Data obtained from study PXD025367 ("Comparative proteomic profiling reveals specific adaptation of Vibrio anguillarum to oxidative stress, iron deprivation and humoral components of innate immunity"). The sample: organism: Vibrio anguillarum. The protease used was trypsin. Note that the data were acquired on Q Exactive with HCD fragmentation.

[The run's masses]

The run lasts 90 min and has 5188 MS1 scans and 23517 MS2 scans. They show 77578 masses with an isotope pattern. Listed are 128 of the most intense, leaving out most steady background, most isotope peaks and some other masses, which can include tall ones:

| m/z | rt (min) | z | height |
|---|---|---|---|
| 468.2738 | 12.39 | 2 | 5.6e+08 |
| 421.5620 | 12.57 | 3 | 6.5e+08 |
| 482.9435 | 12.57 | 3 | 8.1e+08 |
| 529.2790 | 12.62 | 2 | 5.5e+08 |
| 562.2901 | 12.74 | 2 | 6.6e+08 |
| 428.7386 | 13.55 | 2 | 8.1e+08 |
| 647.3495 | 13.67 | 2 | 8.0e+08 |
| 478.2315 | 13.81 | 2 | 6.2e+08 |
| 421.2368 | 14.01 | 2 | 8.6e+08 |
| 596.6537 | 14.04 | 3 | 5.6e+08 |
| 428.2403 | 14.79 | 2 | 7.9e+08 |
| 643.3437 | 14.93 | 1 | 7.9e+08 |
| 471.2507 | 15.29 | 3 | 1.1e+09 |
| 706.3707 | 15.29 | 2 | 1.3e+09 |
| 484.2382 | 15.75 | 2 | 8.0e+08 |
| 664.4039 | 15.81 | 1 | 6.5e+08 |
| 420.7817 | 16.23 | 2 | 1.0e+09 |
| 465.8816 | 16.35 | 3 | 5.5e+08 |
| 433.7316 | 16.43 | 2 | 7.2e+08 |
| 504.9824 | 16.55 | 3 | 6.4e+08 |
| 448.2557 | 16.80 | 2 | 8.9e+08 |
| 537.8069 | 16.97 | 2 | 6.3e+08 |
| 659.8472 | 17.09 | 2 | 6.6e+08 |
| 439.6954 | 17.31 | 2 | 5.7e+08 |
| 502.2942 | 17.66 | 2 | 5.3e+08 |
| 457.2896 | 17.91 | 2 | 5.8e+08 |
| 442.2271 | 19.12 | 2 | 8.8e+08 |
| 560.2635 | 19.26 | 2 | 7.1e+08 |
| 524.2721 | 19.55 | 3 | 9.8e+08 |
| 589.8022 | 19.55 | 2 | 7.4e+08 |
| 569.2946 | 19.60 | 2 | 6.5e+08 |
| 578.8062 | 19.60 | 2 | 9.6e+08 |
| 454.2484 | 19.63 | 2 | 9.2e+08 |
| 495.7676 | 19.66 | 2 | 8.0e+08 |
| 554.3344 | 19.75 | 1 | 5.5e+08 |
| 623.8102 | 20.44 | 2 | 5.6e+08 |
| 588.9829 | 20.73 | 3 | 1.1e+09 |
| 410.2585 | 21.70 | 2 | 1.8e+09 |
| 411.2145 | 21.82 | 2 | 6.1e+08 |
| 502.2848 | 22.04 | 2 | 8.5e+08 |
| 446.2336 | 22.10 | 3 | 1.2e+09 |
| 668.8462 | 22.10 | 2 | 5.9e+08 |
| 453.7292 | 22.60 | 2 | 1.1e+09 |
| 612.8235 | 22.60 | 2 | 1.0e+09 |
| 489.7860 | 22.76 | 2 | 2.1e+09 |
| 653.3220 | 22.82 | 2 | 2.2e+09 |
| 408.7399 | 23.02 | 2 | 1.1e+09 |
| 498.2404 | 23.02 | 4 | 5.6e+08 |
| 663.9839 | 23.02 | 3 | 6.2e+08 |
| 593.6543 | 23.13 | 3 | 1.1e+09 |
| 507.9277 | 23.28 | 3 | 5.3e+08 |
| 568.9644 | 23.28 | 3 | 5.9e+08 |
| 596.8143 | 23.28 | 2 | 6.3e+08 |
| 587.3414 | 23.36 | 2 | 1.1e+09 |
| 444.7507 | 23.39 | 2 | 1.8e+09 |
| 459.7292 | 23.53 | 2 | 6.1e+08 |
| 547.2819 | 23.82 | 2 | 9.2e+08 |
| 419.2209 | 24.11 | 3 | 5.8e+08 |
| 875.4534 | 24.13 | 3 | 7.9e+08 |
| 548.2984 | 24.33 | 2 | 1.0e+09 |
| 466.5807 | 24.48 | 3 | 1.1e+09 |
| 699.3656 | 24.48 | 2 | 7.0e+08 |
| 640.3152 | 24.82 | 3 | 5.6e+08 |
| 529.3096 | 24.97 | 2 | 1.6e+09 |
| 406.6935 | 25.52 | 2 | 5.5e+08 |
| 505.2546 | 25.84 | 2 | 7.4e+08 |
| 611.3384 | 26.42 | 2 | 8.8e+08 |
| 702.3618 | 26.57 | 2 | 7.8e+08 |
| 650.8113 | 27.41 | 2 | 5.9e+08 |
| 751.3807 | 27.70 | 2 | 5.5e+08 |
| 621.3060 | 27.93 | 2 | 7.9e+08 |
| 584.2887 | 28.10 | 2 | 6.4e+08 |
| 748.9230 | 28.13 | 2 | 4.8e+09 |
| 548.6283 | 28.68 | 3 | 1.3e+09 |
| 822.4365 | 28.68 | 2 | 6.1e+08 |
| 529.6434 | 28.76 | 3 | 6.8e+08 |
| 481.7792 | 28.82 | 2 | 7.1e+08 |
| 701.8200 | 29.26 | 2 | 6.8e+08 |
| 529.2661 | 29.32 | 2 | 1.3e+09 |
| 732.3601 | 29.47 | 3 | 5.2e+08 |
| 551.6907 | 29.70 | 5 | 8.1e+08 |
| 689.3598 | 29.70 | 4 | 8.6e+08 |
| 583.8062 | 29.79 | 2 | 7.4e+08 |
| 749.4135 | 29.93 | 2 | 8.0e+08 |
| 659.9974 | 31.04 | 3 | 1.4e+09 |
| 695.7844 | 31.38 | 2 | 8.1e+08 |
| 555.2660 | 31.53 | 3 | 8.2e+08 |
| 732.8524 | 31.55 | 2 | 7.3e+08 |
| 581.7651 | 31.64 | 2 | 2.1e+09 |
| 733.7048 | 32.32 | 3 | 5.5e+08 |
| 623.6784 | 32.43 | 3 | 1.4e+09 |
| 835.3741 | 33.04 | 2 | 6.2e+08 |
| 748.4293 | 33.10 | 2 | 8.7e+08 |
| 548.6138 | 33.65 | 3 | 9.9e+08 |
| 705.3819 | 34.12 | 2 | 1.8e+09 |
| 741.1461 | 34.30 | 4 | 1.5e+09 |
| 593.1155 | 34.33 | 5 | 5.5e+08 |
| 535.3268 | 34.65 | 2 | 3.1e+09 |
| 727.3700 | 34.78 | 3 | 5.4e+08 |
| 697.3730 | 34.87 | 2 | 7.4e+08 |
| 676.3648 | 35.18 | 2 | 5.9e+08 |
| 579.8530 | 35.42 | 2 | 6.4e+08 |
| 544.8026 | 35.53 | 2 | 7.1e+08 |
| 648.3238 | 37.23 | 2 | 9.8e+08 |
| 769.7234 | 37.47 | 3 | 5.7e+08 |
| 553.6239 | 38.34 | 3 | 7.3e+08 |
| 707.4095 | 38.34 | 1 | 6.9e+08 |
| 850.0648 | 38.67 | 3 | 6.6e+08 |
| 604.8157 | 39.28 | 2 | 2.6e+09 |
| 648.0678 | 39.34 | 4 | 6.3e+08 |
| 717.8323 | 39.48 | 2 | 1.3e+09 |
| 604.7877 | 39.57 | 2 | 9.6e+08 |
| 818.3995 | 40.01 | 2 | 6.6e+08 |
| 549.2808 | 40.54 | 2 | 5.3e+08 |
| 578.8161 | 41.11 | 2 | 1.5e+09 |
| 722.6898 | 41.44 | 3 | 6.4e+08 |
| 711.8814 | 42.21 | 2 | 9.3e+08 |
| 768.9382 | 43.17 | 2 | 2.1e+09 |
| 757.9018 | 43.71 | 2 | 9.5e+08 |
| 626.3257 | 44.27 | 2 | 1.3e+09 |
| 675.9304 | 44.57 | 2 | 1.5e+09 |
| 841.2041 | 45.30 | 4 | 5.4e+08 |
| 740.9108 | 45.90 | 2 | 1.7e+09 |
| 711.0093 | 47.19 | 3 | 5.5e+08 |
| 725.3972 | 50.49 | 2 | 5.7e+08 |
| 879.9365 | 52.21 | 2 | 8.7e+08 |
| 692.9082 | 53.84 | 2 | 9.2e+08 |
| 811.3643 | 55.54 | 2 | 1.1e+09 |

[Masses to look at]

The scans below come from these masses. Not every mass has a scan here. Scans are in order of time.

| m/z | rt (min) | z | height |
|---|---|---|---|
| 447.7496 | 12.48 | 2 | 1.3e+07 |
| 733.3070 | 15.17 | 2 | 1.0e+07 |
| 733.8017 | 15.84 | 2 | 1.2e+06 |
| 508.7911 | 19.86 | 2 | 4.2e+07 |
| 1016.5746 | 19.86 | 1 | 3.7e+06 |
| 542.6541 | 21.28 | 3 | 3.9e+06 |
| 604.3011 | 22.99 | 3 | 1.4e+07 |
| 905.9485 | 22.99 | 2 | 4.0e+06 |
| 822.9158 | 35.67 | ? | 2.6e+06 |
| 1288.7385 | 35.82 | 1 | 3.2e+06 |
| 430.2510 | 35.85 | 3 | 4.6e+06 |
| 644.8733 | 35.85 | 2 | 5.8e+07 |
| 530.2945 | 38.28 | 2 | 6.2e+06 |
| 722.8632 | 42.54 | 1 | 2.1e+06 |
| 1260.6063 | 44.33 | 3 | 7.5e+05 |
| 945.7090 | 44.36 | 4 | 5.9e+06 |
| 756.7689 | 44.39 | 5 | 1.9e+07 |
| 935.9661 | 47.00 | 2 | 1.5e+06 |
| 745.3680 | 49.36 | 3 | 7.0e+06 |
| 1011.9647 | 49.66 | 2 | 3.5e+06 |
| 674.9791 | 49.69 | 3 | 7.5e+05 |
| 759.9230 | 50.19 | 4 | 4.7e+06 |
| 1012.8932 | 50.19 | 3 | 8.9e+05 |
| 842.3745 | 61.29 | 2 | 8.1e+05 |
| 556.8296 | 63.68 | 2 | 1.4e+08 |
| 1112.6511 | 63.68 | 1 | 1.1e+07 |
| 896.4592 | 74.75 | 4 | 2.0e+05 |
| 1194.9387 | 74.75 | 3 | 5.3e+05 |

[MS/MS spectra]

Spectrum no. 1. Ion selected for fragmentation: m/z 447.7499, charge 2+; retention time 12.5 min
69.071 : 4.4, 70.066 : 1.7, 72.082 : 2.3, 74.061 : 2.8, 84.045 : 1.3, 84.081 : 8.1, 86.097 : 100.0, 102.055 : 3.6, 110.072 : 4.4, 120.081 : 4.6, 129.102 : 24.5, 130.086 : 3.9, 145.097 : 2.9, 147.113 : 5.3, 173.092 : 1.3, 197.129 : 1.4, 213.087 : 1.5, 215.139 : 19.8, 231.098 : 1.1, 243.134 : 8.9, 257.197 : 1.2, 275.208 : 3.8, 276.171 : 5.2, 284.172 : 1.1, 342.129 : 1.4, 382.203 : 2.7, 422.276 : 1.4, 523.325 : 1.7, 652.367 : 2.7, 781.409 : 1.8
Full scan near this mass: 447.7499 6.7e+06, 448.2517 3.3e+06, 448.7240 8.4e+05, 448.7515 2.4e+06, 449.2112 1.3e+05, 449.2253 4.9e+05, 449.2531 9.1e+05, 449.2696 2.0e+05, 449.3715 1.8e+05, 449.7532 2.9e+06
Interpreted peaks:
* 147.113 = y1 +K
* 275.208 = y2 +K
* 422.276 = y3 +F
* 523.325 = y4 +T
* 652.367 = y5 +E
* 781.409 = y6 +E
* 243.134 = b2 +IE
* 129.102 = y1-H2O
* 130.086 = y1-NH3
* 257.197 = y2-H2O
* 382.203 = y6-H2O(2+)
* 215.139 = a2
* 213.087 = ET-H2O internal
* 231.098 = ET internal
* 276.171 = FK internal
* 74.061 = T immonium
* 84.045 = E-H2O immonium
* 84.081 = K-NH3 immonium
* 86.097 = L/I immonium
* 102.055 = E immonium
* 120.081 = F immonium
Likeliest peptide: IEETFKK, probability 99%

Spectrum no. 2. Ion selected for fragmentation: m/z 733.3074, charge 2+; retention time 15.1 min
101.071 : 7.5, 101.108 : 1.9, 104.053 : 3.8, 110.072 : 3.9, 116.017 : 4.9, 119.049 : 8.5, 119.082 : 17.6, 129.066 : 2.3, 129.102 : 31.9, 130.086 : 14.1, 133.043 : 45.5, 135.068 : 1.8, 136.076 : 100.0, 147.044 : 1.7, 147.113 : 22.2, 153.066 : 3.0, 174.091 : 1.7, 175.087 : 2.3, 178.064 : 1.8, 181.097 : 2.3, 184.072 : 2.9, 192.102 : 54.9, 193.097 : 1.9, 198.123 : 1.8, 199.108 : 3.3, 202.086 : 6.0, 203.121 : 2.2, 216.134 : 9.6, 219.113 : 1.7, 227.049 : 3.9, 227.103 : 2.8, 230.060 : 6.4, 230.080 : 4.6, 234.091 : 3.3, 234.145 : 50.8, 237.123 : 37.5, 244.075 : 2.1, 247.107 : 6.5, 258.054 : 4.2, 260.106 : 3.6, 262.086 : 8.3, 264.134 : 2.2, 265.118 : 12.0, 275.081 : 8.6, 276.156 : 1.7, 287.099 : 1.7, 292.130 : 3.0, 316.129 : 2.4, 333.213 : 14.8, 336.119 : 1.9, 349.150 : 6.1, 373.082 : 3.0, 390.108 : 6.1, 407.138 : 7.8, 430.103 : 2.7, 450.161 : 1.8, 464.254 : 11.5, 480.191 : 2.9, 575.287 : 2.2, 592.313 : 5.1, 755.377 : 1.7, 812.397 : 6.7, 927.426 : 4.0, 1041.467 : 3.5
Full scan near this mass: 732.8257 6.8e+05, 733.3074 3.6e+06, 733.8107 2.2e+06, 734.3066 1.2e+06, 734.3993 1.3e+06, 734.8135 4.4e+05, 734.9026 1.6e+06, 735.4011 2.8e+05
Interpreted peaks:
* 147.113 = y1 +K
* 234.145 = y2 +S
* 333.213 = y3 +V
* 464.254 = y4 +M
* 592.313 = y5 +Q
* 755.377 = y6 +Y
* 812.397 = y7 +G
* 927.426 = y8 +D
* 1041.467 = y9 +N
* 265.118 = b2 +YT
* 129.102 = y1-H2O
* 130.086 = y1-NH3
* 216.134 = y2-H2O
* 575.287 = y5-NH3
* 247.107 = b2-H2O
* 407.138 = b3-H2O
* 237.123 = a2
* 234.091 = TC(+57.02)-CO internal
* 244.075 = TC(+57.02)-H2O internal
* 260.106 = QM internal
* 262.086 = TC(+57.02) internal
* 264.134 = YQ-CO internal
* 275.081 = C(+57.02)N internal
* 287.099 = NDG internal
* 292.130 = YQ internal
* 336.119 = DGY internal
* 349.150 = GYQ internal
* 390.108 = C(+57.02)ND internal
* 450.161 = NDGY internal
* 480.191 = GYQM internal
* 101.071 = Q immonium
* 101.108 = K immonium
* 104.053 = M immonium
* 133.043 = C(cam) immonium
* 136.076 = Y immonium
Likeliest peptide: YTC(+57.02)NDGYQMVSK, probability 99%

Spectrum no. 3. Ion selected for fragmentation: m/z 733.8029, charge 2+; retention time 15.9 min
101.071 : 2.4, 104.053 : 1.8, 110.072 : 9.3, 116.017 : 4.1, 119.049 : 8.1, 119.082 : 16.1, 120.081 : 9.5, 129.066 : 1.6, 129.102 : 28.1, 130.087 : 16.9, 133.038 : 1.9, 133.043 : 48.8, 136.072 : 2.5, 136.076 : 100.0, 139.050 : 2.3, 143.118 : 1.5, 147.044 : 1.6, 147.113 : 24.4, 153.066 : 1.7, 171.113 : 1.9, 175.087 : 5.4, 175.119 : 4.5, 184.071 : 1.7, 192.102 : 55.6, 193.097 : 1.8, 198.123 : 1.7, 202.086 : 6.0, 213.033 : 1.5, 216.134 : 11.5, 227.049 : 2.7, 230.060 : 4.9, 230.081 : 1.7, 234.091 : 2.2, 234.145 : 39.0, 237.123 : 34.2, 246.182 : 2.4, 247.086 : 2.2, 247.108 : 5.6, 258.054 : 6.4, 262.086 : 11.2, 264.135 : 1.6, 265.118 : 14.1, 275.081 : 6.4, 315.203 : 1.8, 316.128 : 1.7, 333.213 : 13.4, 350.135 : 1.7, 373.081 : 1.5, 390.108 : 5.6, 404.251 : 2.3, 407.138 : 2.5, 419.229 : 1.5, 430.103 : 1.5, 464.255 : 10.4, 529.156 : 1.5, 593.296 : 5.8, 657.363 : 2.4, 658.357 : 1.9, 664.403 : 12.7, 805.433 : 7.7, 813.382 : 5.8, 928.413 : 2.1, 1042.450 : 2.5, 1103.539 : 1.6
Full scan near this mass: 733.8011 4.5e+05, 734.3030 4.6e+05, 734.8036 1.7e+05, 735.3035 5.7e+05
Relative to scan 2, the neutral mass is about 0.99 Da heavier. The peaks in common include scan 2's b2, y1, y2, y3 and y4. Shifted by that mass: that scan's y5 to 593.296, y7 to 813.382, y8 to 928.413, y9 to 1042.450.
Interpreted peaks:
* 147.113 = y1 +K
* 234.145 = y2 +S
* 333.213 = y3 +V
* 464.255 = y4 +M
* 593.296 = y5 +Q(+0.98)
* 813.382 = y7 +GY
* 928.413 = y8 +D
* 1042.450 = y9 +N
* 265.118 = b2 +YT
* 129.102 = y1-H2O
* 130.087 = y1-NH3
* 216.134 = y2-H2O
* 315.203 = y3-H2O
* 247.108 = b2-H2O
* 407.138 = b3-H2O
* 237.123 = a2
* 234.091 = TC(+57.02)-CO internal
* 247.086 = C(+57.02)N-CO internal
* 262.086 = TC(+57.02) internal
* 275.081 = C(+57.02)N internal
* 350.135 = GYQ(+0.98) internal
* 390.108 = C(+57.02)ND internal
* 104.053 = M immonium
* 133.043 = C(cam) immonium
* 136.076 = Y immonium
Likeliest peptide: YTC(+57.02)NDGYQ(+0.98)MVSK, probability 99%

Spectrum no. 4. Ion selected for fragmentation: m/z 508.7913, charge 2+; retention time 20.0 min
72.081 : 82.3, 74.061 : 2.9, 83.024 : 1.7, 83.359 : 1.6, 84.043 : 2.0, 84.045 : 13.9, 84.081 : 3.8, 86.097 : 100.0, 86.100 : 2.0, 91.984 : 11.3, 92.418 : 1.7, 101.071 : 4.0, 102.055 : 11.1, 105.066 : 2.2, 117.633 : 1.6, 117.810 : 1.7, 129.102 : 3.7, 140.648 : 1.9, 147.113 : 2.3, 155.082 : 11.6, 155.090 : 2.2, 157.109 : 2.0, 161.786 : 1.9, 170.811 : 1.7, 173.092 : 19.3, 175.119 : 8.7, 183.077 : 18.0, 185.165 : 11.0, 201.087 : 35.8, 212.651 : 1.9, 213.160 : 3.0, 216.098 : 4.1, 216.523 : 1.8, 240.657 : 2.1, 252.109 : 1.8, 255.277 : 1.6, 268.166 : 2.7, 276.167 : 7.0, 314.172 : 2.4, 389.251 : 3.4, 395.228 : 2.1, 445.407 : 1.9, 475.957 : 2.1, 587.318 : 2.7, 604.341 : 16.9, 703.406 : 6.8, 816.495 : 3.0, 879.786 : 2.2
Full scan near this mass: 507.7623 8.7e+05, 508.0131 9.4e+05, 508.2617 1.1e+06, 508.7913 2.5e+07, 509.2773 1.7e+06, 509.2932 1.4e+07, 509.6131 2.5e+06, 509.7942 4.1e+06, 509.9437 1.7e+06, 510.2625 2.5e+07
Interpreted peaks:
* 175.119 = y1 +R
* 276.167 = y2 +T
* 389.251 = y3 +L
* 604.341 = y5 +SQ
* 703.406 = y6 +V
* 816.495 = y7 +L
* 201.087 = b2 +EA
* 314.172 = b3 +L
* 157.109 = y1-H2O
* 587.318 = y5-NH3
* 183.077 = b2-H2O
* 395.228 = b4-H2O
* 102.055 = a1
* 173.092 = a2
* 185.165 = LV-CO internal
* 213.160 = LV internal
* 216.098 = SQ internal
* 72.081 = V immonium
* 74.061 = T immonium
* 84.045 = E-H2O immonium
* 86.097 = L/I immonium
* 101.071 = Q immonium
Likeliest peptide: EALVSQLTR, probability 99%

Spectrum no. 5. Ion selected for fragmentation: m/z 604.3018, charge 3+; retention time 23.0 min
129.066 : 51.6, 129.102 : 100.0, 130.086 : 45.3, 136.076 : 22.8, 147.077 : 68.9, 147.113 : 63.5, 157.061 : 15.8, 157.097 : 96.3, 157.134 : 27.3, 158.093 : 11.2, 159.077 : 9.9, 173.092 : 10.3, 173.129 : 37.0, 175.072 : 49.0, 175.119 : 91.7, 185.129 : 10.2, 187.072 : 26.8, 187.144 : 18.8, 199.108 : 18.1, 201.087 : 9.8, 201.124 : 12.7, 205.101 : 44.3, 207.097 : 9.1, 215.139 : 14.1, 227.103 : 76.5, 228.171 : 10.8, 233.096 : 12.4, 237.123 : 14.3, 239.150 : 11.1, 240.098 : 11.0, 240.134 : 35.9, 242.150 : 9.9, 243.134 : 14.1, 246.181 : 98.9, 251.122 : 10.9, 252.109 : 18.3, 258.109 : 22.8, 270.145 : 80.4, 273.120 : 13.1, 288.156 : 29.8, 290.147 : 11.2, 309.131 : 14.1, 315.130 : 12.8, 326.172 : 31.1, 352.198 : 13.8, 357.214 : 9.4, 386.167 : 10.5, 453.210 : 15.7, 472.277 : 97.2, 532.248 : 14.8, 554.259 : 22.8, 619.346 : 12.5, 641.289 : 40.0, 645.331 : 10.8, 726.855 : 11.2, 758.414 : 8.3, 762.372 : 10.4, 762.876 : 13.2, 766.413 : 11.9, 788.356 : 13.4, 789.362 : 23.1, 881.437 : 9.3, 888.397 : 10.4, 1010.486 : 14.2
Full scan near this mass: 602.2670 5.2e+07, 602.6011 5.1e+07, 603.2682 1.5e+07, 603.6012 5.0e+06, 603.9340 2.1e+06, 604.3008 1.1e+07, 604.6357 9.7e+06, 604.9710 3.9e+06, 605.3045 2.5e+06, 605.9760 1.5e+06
Interpreted peaks:
* 147.113 = y1 +K
* 246.181 = y2 +V
* 472.277 = y4 +PE
* 619.346 = y5 +F
* 766.413 = y6 +F
* 881.437 = y7 +D
* 1010.486 = y8 +Q(+0.98)
* 726.855 = y12(2+)
* 762.372 = y13(2+) +A
* 175.072 = b2 +SS
* 288.156 = b3 +L
* 129.102 = y1-H2O
* 130.086 = y1-NH3
* 228.171 = y2-H2O
* 357.214 = y3-H2O
* 157.061 = b2-H2O
* 270.145 = b3-H2O
* 147.077 = a2
* 240.098 = AGE-H2O internal
* 242.150 = LAG internal
* 258.109 = AGE internal
* 315.130 = GEQ internal
* 326.172 = PEV internal
* 386.167 = AGEQ internal
* 762.876 = y13(2+) isotope
Likeliest peptide: SSLAGEQKQ(+0.98)DFFPEVK, probability 95%

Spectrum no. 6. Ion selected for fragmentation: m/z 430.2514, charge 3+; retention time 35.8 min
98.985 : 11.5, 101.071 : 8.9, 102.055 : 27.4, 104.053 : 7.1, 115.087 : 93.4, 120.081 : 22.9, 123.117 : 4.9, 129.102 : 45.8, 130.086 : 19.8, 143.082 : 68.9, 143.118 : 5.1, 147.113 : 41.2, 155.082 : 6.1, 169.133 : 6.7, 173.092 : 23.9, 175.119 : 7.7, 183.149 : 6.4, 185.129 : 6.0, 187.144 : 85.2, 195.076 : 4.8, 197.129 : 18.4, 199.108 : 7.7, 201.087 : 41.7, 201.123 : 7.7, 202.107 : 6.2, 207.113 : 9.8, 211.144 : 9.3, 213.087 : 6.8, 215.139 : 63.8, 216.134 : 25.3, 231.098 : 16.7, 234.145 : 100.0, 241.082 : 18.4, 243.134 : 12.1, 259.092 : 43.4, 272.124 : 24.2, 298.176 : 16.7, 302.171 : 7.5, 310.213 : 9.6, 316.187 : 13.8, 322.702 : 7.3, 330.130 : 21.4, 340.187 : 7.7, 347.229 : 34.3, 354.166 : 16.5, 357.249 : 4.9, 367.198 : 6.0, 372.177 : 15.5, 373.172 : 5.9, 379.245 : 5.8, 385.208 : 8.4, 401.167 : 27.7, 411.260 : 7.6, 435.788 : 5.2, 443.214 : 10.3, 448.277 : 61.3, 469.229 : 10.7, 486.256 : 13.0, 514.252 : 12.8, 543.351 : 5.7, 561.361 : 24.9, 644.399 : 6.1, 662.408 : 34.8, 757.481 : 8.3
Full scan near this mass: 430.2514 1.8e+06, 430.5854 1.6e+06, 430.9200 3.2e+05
Interpreted peaks:
* 147.113 = y1 +K
* 234.145 = y2 +S
* 347.229 = y3 +L
* 448.277 = y4 +T
* 561.361 = y5 +L
* 662.408 = y6 +T
* 143.082 = b2 +AA
* 272.124 = b3 +E
* 401.167 = b4 +E
* 514.252 = b5 +L
* 129.102 = y1-H2O
* 130.086 = y1-NH3
* 216.134 = y2-H2O
* 543.351 = y5-H2O
* 644.399 = y6-H2O
* 322.702 = y6-H2O(2+)
* 757.481 = y7-H2O
* 379.245 = y7-H2O(2+)
* 435.788 = y8-H2O(2+)
* 115.087 = a2
* 373.172 = a4
* 486.256 = a5
* 173.092 = AE-CO internal
* 187.144 = LT-CO internal
* 197.129 = LT-H2O internal
* 201.087 = AE internal
* 201.123 = LS internal
* 215.139 = LT internal
* 231.098 = EE-CO internal
* 241.082 = EE-H2O internal
* 243.134 = EL internal
* 259.092 = EE internal
* 298.176 = TLT-H2O internal
* 302.171 = TLS internal
* 316.187 = TLT internal
* 330.130 = AEE internal
* 354.166 = EEL-H2O internal
* 372.177 = EEL internal
* 443.214 = AEEL internal
* 102.055 = E immonium
Likeliest peptide: AAEELLTLTLSK, probability 99%

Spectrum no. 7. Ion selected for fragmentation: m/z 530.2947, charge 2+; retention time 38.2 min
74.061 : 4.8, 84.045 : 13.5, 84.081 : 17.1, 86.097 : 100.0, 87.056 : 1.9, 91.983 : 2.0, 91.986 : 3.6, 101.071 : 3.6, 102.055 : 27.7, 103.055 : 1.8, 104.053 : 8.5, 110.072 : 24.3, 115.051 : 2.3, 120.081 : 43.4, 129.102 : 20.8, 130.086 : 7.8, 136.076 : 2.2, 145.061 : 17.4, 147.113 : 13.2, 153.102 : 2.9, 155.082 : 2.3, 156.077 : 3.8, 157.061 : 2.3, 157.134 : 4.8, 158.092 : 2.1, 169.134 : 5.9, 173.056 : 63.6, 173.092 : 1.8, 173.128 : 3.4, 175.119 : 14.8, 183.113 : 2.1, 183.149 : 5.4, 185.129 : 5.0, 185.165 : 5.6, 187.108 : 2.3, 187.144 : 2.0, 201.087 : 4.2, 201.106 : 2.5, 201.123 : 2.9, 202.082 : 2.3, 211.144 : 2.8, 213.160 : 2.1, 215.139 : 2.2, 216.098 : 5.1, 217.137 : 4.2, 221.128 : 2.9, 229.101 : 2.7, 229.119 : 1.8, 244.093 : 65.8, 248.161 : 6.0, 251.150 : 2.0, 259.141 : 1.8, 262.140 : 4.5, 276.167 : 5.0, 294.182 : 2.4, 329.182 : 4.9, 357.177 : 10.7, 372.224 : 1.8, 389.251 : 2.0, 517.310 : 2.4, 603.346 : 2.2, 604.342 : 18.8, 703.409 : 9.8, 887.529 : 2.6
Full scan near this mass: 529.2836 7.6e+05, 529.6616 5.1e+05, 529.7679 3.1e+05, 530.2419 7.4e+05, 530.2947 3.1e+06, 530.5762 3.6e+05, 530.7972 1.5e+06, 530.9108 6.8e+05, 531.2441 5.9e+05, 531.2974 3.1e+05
Against scan 4, the neutral mass is about 43.01 Da heavier. Shared peaks include that scan's y1, y2, y3, y5 and y6. Moved by the same mass: scan 4's b2 to 244.093, b3 to 357.177.
Interpreted peaks:
* 175.119 = y1 +R
* 276.167 = y2 +T
* 389.251 = y3 +L
* 517.310 = y4 +Q
* 604.342 = y5 +S
* 703.409 = y6 +V
* 887.529 = y8 +AL
* 173.056 = b1 +(+43.01)-E
* 244.093 = b2 +A
* 357.177 = b3 +L
* 158.092 = y1-NH3
* 259.141 = y2-NH3
* 372.224 = y3-NH3
* 145.061 = a1
* 216.098 = a2
* 329.182 = a3
* 157.134 = AL-CO internal
* 185.129 = AL internal
* 185.165 = LV-CO internal
* 187.108 = VS internal
* 187.144 = LT-CO internal
* 213.160 = LV internal
* 215.139 = LT internal
* 74.061 = T immonium
* 84.045 = E-H2O immonium
* 86.097 = L/I immonium
* 101.071 = Q immonium
* 102.055 = E immonium
Likeliest peptide: (+43.01)-EALVSQLTR, probability 90%

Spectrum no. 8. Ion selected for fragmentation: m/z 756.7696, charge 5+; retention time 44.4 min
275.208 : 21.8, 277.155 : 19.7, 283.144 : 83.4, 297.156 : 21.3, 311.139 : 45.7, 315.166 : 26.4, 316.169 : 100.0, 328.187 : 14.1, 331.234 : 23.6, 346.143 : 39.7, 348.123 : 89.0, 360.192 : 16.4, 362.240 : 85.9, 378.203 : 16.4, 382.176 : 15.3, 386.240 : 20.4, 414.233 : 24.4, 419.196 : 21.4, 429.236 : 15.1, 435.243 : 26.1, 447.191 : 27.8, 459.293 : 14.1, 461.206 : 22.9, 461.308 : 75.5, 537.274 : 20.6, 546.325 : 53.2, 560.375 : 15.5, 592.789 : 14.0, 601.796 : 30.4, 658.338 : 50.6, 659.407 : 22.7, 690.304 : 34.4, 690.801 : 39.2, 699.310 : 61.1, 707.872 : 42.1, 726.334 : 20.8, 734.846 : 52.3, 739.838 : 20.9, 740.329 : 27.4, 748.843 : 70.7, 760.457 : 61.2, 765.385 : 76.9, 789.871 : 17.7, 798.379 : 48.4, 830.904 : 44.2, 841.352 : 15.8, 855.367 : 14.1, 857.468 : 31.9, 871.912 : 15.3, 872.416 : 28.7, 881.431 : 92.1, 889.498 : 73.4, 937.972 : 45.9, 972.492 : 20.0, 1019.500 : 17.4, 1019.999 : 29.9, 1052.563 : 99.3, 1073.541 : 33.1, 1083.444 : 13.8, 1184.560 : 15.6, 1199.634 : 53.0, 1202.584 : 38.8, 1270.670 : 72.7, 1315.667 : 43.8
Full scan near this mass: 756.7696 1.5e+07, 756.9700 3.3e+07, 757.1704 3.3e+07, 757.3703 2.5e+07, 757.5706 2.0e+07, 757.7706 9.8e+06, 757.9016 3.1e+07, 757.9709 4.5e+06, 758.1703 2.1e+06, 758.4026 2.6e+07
Interpreted peaks:
* 275.208 = y2 +KK
* 362.240 = y3 +S
* 461.308 = y4 +V
* 560.375 = y5 +V
* 857.468 = y7 +C(+57.02)H
* 429.236 = y7(2+)
* 972.492 = y8 +D
* 1073.541 = y9 +T
* 537.274 = y9(2+)
* 1202.584 = y10 +E
* 601.796 = y10(2+)
* 1315.667 = y11 +L
* 658.338 = y11(2+)
* 707.872 = y12(2+) +V
* 765.385 = y13(2+) +D
* 830.904 = y14(2+) +M
* 881.431 = y15(2+) +T
* 937.972 = y16(2+) +L
* 1019.500 = y17(2+) +Y
* 315.166 = b3 +LSN
* 414.233 = b4 +V
* 699.310 = b13(2+)
* 748.843 = b14(2+) +V
* 798.379 = b15(2+) +V
* 871.912 = b16(2+) +F
* 592.789 = y10-H2O(2+)
* 872.416 = y15-H2O(2+)
* 297.156 = b3-H2O
* 690.304 = b13-H2O(2+)
* 690.801 = b13-NH3(2+)
* 739.838 = b14-H2O(2+)
* 740.329 = b14-NH3(2+)
* 789.871 = b15-NH3(2+)
* 386.240 = a4
* 277.155 = YL internal
* 283.144 = FY-CO internal
* 311.139 = FY internal
* 328.187 = DVL internal
* 346.143 = MDV internal
* 348.123 = TMD internal
* 360.192 = YLT-H2O internal
* 378.203 = YLT internal
* 447.191 = TMDV internal
* 461.206 = LTMD internal
* 1019.999 = y17(2+) isotope
Likeliest peptide: LSNVNQMEHGETGVVFYLTMDVLETDC(+57.02)HVVSKK, probability 99%

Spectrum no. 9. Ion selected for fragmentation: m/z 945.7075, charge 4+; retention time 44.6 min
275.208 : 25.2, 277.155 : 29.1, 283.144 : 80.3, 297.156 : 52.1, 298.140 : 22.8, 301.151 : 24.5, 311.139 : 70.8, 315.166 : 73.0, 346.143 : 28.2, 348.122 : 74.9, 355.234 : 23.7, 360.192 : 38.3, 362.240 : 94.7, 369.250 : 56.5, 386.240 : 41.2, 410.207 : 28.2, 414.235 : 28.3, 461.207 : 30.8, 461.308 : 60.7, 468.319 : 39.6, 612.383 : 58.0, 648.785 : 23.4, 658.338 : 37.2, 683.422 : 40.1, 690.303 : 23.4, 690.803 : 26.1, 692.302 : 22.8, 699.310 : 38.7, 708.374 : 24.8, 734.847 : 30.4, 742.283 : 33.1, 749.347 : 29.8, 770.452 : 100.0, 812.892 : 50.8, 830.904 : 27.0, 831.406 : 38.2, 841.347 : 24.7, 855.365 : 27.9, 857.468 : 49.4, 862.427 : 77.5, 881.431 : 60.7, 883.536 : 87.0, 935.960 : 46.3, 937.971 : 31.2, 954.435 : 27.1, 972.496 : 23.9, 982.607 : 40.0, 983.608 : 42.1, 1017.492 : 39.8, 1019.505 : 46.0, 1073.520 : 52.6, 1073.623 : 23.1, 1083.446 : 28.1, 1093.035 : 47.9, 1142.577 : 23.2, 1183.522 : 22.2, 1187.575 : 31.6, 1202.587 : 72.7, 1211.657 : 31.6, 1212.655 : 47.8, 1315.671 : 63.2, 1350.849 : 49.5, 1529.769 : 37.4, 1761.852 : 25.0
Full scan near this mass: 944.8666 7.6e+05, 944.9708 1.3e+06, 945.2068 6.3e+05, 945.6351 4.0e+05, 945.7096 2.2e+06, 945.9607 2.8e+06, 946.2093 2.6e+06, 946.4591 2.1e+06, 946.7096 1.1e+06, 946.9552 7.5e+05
Same neutral mass as scan 8, in a different charge state and at about the same time. Shared peaks include scan 8's y8, y10, y11, y11(2+), y14(2+), y15(2+), y16(2+) and y17(2+).
Interpreted peaks:
* 275.208 = y2 +KK
* 362.240 = y3 +S
* 461.308 = y4 +V
* 857.468 = y7 +C(+57.02)HV
* 972.496 = y8 +D
* 1202.587 = y10 +ET
* 1315.671 = y11 +L
* 658.338 = y11(2+)
* 1529.769 = y13 +DV
* 830.904 = y14(2+) +M
* 1761.852 = y15 +T
* 881.431 = y15(2+)
* 937.971 = y16(2+) +L
* 1019.505 = y17(2+) +Y
* 1093.035 = y18(2+) +F
* 1142.577 = y19(2+) +V
* 315.166 = b3 +LSN
* 414.235 = b4 +V
* 699.310 = b13(2+)
* 297.156 = b3-H2O
* 298.140 = b3-NH3
* 690.303 = b13-H2O(2+)
* 690.803 = b13-NH3(2+)
* 386.240 = a4
* 301.151 = SNV internal
* 346.143 = MDV internal
* 348.122 = TMD internal
* 410.207 = VFY internal
* 461.207 = LTMD internal
* 831.406 = y14(2+) isotope
Likeliest peptide: LSNVNQMEHGETGVVFYLTMDVLETDC(+57.02)HVVSKK, probability 99%

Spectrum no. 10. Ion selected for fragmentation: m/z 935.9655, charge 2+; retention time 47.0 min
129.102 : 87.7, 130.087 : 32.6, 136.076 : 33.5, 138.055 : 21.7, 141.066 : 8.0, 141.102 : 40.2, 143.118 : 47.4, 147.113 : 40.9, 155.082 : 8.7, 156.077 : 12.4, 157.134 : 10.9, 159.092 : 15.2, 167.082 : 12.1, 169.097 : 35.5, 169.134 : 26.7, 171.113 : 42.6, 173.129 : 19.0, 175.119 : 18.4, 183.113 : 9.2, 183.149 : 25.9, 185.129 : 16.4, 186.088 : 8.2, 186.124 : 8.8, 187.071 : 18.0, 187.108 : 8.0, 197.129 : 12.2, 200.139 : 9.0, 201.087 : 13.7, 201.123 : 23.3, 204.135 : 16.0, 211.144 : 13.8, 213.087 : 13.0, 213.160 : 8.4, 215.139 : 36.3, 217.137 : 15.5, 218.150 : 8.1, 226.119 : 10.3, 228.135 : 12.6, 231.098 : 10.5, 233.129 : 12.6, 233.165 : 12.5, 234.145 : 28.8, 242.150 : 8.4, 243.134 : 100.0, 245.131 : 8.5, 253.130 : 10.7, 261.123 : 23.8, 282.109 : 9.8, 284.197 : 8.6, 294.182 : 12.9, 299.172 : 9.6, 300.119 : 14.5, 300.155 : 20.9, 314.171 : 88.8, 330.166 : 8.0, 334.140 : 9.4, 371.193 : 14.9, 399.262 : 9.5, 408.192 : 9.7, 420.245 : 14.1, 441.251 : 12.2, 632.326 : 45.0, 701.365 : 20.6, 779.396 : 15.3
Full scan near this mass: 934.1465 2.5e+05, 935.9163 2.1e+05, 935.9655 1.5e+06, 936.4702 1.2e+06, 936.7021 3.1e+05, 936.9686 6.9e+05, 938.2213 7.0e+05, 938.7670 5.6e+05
Interpreted peaks:
* 147.113 = y1 +K
* 234.145 = y2 +S
* 420.245 = y4 +SV
* 632.326 = y6 +PD
* 779.396 = y7 +F
* 243.134 = b2 +LE
* 314.171 = b3 +A
* 129.102 = y1-H2O
* 130.087 = y1-NH3
* 215.139 = a2
* 282.109 = PDS-H2O internal
* 300.119 = PDS internal
* 334.140 = FGE internal
Likeliest peptide: LEALFGEQGFFPDSVSK, probability 90%

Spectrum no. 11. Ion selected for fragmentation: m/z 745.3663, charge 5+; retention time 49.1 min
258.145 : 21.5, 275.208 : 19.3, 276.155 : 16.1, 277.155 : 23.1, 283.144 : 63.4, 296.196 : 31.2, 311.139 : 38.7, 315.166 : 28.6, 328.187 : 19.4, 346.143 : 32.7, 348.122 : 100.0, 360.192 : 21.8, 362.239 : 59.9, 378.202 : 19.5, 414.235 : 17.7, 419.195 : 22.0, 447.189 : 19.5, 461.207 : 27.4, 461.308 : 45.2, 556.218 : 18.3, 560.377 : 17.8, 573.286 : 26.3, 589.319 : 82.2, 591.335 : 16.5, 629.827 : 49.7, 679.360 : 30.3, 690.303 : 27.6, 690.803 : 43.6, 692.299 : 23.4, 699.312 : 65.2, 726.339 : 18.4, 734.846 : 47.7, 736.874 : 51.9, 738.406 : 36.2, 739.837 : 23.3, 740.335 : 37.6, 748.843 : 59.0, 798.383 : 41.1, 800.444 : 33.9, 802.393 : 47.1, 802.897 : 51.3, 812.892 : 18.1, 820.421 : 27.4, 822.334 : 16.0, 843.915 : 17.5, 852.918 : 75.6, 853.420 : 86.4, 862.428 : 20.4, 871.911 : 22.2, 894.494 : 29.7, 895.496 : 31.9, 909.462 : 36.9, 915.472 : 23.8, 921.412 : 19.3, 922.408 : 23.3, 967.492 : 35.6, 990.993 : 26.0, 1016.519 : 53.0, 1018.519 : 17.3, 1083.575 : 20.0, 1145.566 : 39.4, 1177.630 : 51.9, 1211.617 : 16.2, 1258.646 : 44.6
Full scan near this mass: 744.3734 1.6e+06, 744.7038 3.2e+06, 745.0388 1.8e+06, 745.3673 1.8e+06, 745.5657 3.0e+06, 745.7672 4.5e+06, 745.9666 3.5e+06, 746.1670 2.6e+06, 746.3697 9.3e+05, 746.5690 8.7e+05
Relative to scan 9, the neutral mass is about 57.01 Da lighter. Shared peaks include that scan's b3, b4, b13(2+), y2, y3 and y4. Moved by the same mass, divided by the ion's charge: that scan's y7 to 800.444, y8 to 915.472, y10 to 1145.566, y11 to 1258.646, y11(2+) to 629.827.
Interpreted peaks:
* 275.208 = y2 +KK
* 362.239 = y3 +S
* 461.308 = y4 +V
* 560.377 = y5 +V
* 800.444 = y7 +CH
* 915.472 = y8 +D
* 1016.519 = y9 +T
* 1145.566 = y10 +E
* 573.286 = y10(2+)
* 1258.646 = y11 +L
* 629.827 = y11(2+)
* 679.360 = y12(2+) +V
* 736.874 = y13(2+) +D
* 802.393 = y14(2+) +M
* 852.918 = y15(2+) +T
* 909.462 = y16(2+) +L
* 990.993 = y17(2+) +Y
* 315.166 = b3 +LSN
* 414.235 = b4 +V
* 699.312 = b13(2+)
* 748.843 = b14(2+) +V
* 798.383 = b15(2+) +V
* 871.911 = b16(2+) +F
* 843.915 = y15-H2O(2+)
* 690.303 = b13-H2O(2+)
* 690.803 = b13-NH3(2+)
* 739.837 = b14-H2O(2+)
* 740.335 = b14-NH3(2+)
* 258.145 = TGV internal
* 277.155 = YL internal
* 283.144 = FY-CO internal
* 311.139 = FY internal
* 328.187 = DVL internal
* 346.143 = MDV internal
* 348.122 = TMD internal
* 360.192 = YLT-H2O internal
* 378.202 = YLT internal
* 447.189 = TMDV internal
* 461.207 = LTMD internal
* 802.897 = y14(2+) isotope
* 853.420 = y15(2+) isotope
Likeliest peptide: LSNVNQMEHGETGVVFYLTMDVLETDCHVVSKK, probability 99%

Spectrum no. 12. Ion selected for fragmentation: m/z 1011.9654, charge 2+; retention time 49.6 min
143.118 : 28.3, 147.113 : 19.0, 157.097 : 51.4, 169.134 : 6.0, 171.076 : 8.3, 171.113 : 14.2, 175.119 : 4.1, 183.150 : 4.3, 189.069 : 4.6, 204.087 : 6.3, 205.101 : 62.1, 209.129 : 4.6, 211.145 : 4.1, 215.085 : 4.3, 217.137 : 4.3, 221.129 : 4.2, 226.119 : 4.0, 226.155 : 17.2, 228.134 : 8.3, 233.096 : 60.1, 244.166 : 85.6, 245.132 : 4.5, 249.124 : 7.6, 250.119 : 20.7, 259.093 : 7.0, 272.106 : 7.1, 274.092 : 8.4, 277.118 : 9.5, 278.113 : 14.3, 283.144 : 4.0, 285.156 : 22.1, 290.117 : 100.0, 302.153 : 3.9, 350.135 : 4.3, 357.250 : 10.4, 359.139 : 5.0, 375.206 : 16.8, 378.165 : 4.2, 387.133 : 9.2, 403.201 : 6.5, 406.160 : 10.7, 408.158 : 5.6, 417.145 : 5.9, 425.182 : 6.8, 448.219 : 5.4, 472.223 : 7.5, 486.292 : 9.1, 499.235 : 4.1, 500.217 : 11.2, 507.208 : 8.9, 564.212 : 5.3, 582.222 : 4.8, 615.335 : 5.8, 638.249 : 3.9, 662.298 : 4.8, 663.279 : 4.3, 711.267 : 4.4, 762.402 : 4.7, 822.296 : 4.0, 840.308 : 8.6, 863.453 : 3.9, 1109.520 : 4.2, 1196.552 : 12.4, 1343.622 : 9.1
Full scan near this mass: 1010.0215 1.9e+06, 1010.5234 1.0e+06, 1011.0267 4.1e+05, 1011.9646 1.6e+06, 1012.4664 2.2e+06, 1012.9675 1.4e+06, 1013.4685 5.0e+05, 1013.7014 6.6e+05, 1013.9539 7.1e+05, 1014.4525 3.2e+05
Interpreted peaks:
* 147.113 = y1 +K
* 244.166 = y2 +P
* 357.250 = y3 +I
* 486.292 = y4 +E
* 615.335 = y5 +E
* 762.402 = y6 +F
* 863.453 = y7 +T
* 1109.520 = y9 +DM
* 1196.552 = y10 +S
* 1343.622 = y11 +F
* 233.096 = b2 +TM
* 290.117 = b3 +G
* 403.201 = b4 +I
* 226.155 = y2-H2O
* 215.085 = b2-H2O
* 272.106 = b3-H2O
* 499.235 = b5-H2O
* 500.217 = b5-NH3
* 662.298 = b6-H2O
* 663.279 = b6-NH3
* 205.101 = a2
* 375.206 = a4
* 143.118 = GI-CO internal
* 171.113 = GI internal
* 183.150 = IP-CO internal
* 189.069 = MG internal
* 211.145 = IP internal
* 221.129 = TF-CO internal
* 228.134 = IN internal
* 249.124 = TF internal
* 250.119 = NY-CO internal
* 259.093 = EE internal
* 277.118 = FE internal
* 278.113 = NY internal
* 285.156 = GIN internal
* 302.153 = MGI internal
* 350.135 = FSD internal
* 378.165 = TFE internal
* 406.160 = FEE internal
* 425.182 = NYF internal
* 448.219 = GINY internal
* 507.208 = TFEE internal
Likeliest peptide: TMGINYFSDMTFEEIPK, probability 99%

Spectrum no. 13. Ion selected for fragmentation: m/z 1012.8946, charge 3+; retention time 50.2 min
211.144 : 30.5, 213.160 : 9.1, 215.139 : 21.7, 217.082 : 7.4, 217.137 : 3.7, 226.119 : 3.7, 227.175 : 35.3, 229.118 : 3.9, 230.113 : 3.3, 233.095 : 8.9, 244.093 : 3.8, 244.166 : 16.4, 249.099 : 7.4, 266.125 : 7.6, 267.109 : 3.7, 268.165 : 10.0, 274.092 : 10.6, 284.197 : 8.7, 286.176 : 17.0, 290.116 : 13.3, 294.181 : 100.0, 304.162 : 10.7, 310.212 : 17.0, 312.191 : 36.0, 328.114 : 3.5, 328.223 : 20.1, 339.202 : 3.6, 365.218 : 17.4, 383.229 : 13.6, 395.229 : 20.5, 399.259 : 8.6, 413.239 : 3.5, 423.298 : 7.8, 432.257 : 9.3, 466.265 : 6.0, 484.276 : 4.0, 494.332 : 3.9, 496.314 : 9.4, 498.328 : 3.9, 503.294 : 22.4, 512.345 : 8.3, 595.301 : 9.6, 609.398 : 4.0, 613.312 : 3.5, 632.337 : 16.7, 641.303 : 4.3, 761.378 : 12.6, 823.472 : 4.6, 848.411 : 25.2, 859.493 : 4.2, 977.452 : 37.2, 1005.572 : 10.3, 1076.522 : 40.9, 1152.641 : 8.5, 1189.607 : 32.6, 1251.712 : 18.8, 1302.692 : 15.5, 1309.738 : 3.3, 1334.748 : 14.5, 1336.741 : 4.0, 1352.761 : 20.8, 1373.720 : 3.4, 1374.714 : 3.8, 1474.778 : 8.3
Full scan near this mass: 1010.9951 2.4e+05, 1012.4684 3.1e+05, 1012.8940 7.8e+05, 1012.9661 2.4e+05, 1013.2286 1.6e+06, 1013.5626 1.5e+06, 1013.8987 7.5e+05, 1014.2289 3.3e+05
Interpreted peaks:
* 304.162 = y2 +ER
* 432.257 = y3 +K
* 503.294 = y4 +A
* 632.337 = y5 +E
* 761.378 = y6 +E
* 848.411 = y7 +S
* 977.452 = y8 +E
* 1076.522 = y9 +V
* 1189.607 = y10 +L
* 595.301 = y10(2+)
* 1302.692 = y11 +L
* 1373.720 = y12 +A
* 1474.778 = y13 +T
* 227.175 = b2 +IL
* 328.223 = b3 +T
* 512.345 = b5 +LA
* 1005.572 = b9
* 1152.641 = b10 +F
* 1251.712 = b11 +V
* 1352.761 = b12 +T
* 310.212 = b3-H2O
* 423.298 = b4-H2O
* 494.332 = b5-H2O
* 1334.748 = b12-H2O
* 823.472 = b15-H2O(2+)
* 211.144 = PL internal
* 213.160 = LV internal
* 215.139 = LT internal
* 217.082 = ES internal
* 229.118 = VE internal
* 249.099 = EH-H2O internal
* 266.125 = HQ internal
* 267.109 = EH internal
* 268.165 = TLA-H2O internal
* 284.197 = LAV internal
* 286.176 = TLA internal
* 294.181 = TPL-H2O internal
* 312.191 = TPL internal
* 383.229 = PLTA internal
* 399.259 = LTLA internal
* 413.239 = LAVE internal
* 496.314 = PLTAL internal
* 609.398 = PLTALL internal
* 1374.714 = y12 isotope
Likeliest peptide: ILTLAVEHQFVTPLTALLVESEEAKER, probability 99%

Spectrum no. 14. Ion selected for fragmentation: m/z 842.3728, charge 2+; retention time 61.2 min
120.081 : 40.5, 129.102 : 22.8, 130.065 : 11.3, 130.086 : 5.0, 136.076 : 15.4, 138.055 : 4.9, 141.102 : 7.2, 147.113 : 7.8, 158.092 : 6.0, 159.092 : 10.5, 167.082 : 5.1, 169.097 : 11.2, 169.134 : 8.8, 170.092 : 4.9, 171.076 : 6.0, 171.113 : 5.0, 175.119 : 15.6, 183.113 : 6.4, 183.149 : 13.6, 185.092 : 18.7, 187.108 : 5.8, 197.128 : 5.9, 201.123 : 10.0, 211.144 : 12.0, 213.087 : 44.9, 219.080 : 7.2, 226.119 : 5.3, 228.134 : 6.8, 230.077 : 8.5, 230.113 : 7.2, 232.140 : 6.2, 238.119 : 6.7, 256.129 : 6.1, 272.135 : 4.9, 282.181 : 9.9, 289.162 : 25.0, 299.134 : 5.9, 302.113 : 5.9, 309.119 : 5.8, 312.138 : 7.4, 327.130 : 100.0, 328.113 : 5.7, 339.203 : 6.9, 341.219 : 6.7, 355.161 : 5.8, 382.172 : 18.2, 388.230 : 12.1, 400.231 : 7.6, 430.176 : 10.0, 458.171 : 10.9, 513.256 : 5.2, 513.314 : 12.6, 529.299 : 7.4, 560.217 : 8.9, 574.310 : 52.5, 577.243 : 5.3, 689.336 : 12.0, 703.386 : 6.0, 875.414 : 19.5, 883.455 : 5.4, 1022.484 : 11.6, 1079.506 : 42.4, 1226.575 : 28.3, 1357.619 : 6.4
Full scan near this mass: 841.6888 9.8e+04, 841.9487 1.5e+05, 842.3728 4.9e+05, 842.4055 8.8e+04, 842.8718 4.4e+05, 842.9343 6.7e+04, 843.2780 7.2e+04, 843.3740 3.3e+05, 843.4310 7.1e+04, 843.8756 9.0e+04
Interpreted peaks:
* 175.119 = y1 +R
* 232.140 = y2 +G
* 289.162 = y3 +G
* 388.230 = y4 +V
* 574.310 = y5 +W
* 689.336 = y6 +D
* 875.414 = y7 +W
* 1022.484 = y8 +F
* 1079.506 = y9 +G
* 1226.575 = y10 +F
* 1357.619 = y11 +M
* 213.087 = b2 +PD
* 327.130 = b3 +N
* 458.171 = b4 +M
* 158.092 = y1-NH3
* 272.135 = y3-NH3
* 309.119 = b3-H2O
* 185.092 = a2
* 299.134 = a3
* 430.176 = a4
* 230.077 = DN internal
* 302.113 = WD internal
* 120.081 = F immonium
* 159.092 = W immonium
Likeliest peptide: PDNMFGFWDWVGGR, probability 99%

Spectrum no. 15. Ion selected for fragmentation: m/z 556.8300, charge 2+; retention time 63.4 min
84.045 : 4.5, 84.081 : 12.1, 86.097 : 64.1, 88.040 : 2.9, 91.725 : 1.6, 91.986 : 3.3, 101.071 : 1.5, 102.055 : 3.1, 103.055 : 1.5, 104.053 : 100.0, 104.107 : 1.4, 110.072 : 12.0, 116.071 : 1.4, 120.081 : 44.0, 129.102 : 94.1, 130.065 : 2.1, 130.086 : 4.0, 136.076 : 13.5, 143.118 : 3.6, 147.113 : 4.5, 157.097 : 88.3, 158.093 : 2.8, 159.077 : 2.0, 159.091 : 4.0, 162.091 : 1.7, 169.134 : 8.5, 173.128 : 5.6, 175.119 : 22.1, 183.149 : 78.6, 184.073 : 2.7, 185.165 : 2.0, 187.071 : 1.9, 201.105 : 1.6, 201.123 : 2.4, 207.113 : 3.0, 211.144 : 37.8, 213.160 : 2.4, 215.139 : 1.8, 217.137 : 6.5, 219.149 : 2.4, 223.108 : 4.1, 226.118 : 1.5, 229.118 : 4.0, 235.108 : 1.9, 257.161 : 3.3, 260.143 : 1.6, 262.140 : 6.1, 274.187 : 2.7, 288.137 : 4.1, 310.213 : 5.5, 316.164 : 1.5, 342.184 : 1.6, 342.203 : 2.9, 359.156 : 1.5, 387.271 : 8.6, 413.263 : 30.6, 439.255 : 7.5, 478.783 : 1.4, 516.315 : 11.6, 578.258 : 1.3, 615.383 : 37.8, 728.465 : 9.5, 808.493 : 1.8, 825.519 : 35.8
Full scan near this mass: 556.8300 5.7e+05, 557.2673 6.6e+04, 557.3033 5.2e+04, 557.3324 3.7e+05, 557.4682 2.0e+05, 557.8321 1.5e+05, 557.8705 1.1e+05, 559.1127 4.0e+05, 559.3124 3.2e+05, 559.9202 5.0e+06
Interpreted peaks:
* 175.119 = y1 +R
* 274.187 = y2 +V
* 387.271 = y3 +I
* 516.315 = y4 +E
* 615.383 = y5 +V
* 728.465 = y6 +I
* 825.519 = y7 +P
* 413.263 = y7(2+)
* 478.783 = y8(2+) +M
* 157.097 = b1 +(+43.01)-L
* 288.137 = b2 +M
* 158.093 = y1-NH3
* 257.161 = y2-NH3
* 808.493 = y7-NH3
* 129.102 = a1
* 260.143 = a2
* 183.149 = PI-CO internal
* 185.165 = IV-CO internal
* 201.123 = VE-CO internal
* 211.144 = PI internal
* 213.160 = IV internal
* 229.118 = VE internal
* 310.213 = PIV internal
* 342.184 = MPI internal
* 342.203 = IVE internal
* 439.255 = PIVE internal
* 84.045 = E-H2O immonium
* 86.097 = L/I immonium
* 102.055 = E immonium
* 104.053 = M immonium
Likeliest peptide: (+43.01)-LMPIVEIVR, probability 90%

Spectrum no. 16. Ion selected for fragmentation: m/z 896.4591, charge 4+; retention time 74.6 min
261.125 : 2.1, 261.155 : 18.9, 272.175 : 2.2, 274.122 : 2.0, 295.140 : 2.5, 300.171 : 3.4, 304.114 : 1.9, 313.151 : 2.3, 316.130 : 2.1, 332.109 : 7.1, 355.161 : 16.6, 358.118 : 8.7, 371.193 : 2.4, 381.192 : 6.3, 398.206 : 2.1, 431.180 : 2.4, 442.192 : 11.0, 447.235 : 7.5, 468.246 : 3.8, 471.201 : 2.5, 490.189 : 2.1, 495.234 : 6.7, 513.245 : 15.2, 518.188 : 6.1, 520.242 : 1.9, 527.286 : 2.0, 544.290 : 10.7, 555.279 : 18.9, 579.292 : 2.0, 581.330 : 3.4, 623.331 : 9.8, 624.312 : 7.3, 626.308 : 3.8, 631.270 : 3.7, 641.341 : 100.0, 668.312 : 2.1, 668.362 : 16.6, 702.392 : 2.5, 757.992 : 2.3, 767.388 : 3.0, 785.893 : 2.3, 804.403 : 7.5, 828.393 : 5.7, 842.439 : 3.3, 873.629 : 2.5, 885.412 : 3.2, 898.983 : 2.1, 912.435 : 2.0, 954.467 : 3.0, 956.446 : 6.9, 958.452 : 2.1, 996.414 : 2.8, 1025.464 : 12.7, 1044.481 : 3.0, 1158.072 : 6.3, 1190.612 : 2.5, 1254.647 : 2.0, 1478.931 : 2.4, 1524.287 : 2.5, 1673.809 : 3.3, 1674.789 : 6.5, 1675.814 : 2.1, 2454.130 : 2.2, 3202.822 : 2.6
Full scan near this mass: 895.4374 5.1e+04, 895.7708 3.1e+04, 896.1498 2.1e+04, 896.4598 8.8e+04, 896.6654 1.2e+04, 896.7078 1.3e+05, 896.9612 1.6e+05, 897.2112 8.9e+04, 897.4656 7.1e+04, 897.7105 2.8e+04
Interpreted peaks:
* 261.155 = y2 +NK
* 447.235 = y3 +W
* 544.290 = y4 +P
* 641.341 = y5 +P
* 804.403 = y6 +Y
* 1190.612 = y9 +C(+57.02)IL
* 785.893 = y13(2+)
* 842.439 = y14(2+) +L
* 898.983 = y15(2+) +I
* 313.151 = b3 +SPQ
* 442.192 = b4 +E
* 555.279 = b5 +L
* 668.362 = b6 +L
* 828.393 = b7 +C(+57.02)
* 885.412 = b8 +G
* 956.446 = b9 +A
* 624.312 = y5-NH3
* 295.140 = b3-H2O
* 1025.464 = b10-H2O
* 527.286 = a5
* 261.125 = YP internal
* 272.175 = WI-CO internal
* 274.122 = LC(+57.02) internal
* 300.171 = WI internal
* 316.130 = EW internal
* 332.109 = SDE internal
* 355.161 = PQE internal
* 371.193 = QEL internal
* 381.192 = PPW internal
* 468.246 = PQEL internal
* 495.234 = PPWN internal
* 518.188 = SDEW internal
* 581.330 = PQELL internal
Likeliest peptide: SPQELLC(+57.02)GASLISDEWILTAAHC(+57.02)ILYPPWNK, probability 90%

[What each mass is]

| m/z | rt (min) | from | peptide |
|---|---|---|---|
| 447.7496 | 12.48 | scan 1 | IEETFKK |
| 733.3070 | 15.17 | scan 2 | YTC(+57.02)NDGYQMVSK |
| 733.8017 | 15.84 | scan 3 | YTC(+57.02)NDGYQ(+0.98)MVSK |
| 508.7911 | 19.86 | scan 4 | EALVSQLTR |
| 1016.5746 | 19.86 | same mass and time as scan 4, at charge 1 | EALVSQLTR |
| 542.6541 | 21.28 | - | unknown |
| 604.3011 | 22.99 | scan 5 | SSLAGEQKQ(+0.98)DFFPEVK |
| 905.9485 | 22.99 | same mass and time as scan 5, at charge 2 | SSLAGEQKQ(+0.98)DFFPEVK |
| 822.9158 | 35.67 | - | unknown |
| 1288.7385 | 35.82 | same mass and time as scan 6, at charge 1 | AAEELLTLTLSK |
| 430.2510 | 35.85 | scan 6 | AAEELLTLTLSK |
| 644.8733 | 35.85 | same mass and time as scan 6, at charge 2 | AAEELLTLTLSK |
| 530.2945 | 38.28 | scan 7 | (+43.01)-EALVSQLTR |
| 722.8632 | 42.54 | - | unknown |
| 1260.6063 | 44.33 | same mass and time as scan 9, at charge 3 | LSNVNQMEHGETGVVFYLTMDVLETDC(+57.02)HVVSKK |
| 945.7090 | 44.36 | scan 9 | LSNVNQMEHGETGVVFYLTMDVLETDC(+57.02)HVVSKK |
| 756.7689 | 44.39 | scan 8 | LSNVNQMEHGETGVVFYLTMDVLETDC(+57.02)HVVSKK |
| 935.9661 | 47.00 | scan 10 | LEALFGEQGFFPDSVSK |
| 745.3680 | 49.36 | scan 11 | LSNVNQMEHGETGVVFYLTMDVLETDCHVVSKK |
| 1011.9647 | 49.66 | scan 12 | TMGINYFSDMTFEEIPK |
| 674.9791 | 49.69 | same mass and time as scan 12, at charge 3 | TMGINYFSDMTFEEIPK |
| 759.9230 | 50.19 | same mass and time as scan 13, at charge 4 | ILTLAVEHQFVTPLTALLVESEEAKER |
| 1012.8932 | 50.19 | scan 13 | ILTLAVEHQFVTPLTALLVESEEAKER |
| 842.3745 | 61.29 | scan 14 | PDNMFGFWDWVGGR |
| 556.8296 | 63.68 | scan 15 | (+43.01)-LMPIVEIVR |
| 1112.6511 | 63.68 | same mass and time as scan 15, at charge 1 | (+43.01)-LMPIVEIVR |
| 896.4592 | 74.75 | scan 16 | SPQELLC(+57.02)GASLISDEWILTAAHC(+57.02)ILYPPWNK |
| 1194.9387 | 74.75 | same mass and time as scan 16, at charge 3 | SPQELLC(+57.02)GASLISDEWILTAAHC(+57.02)ILYPPWNK |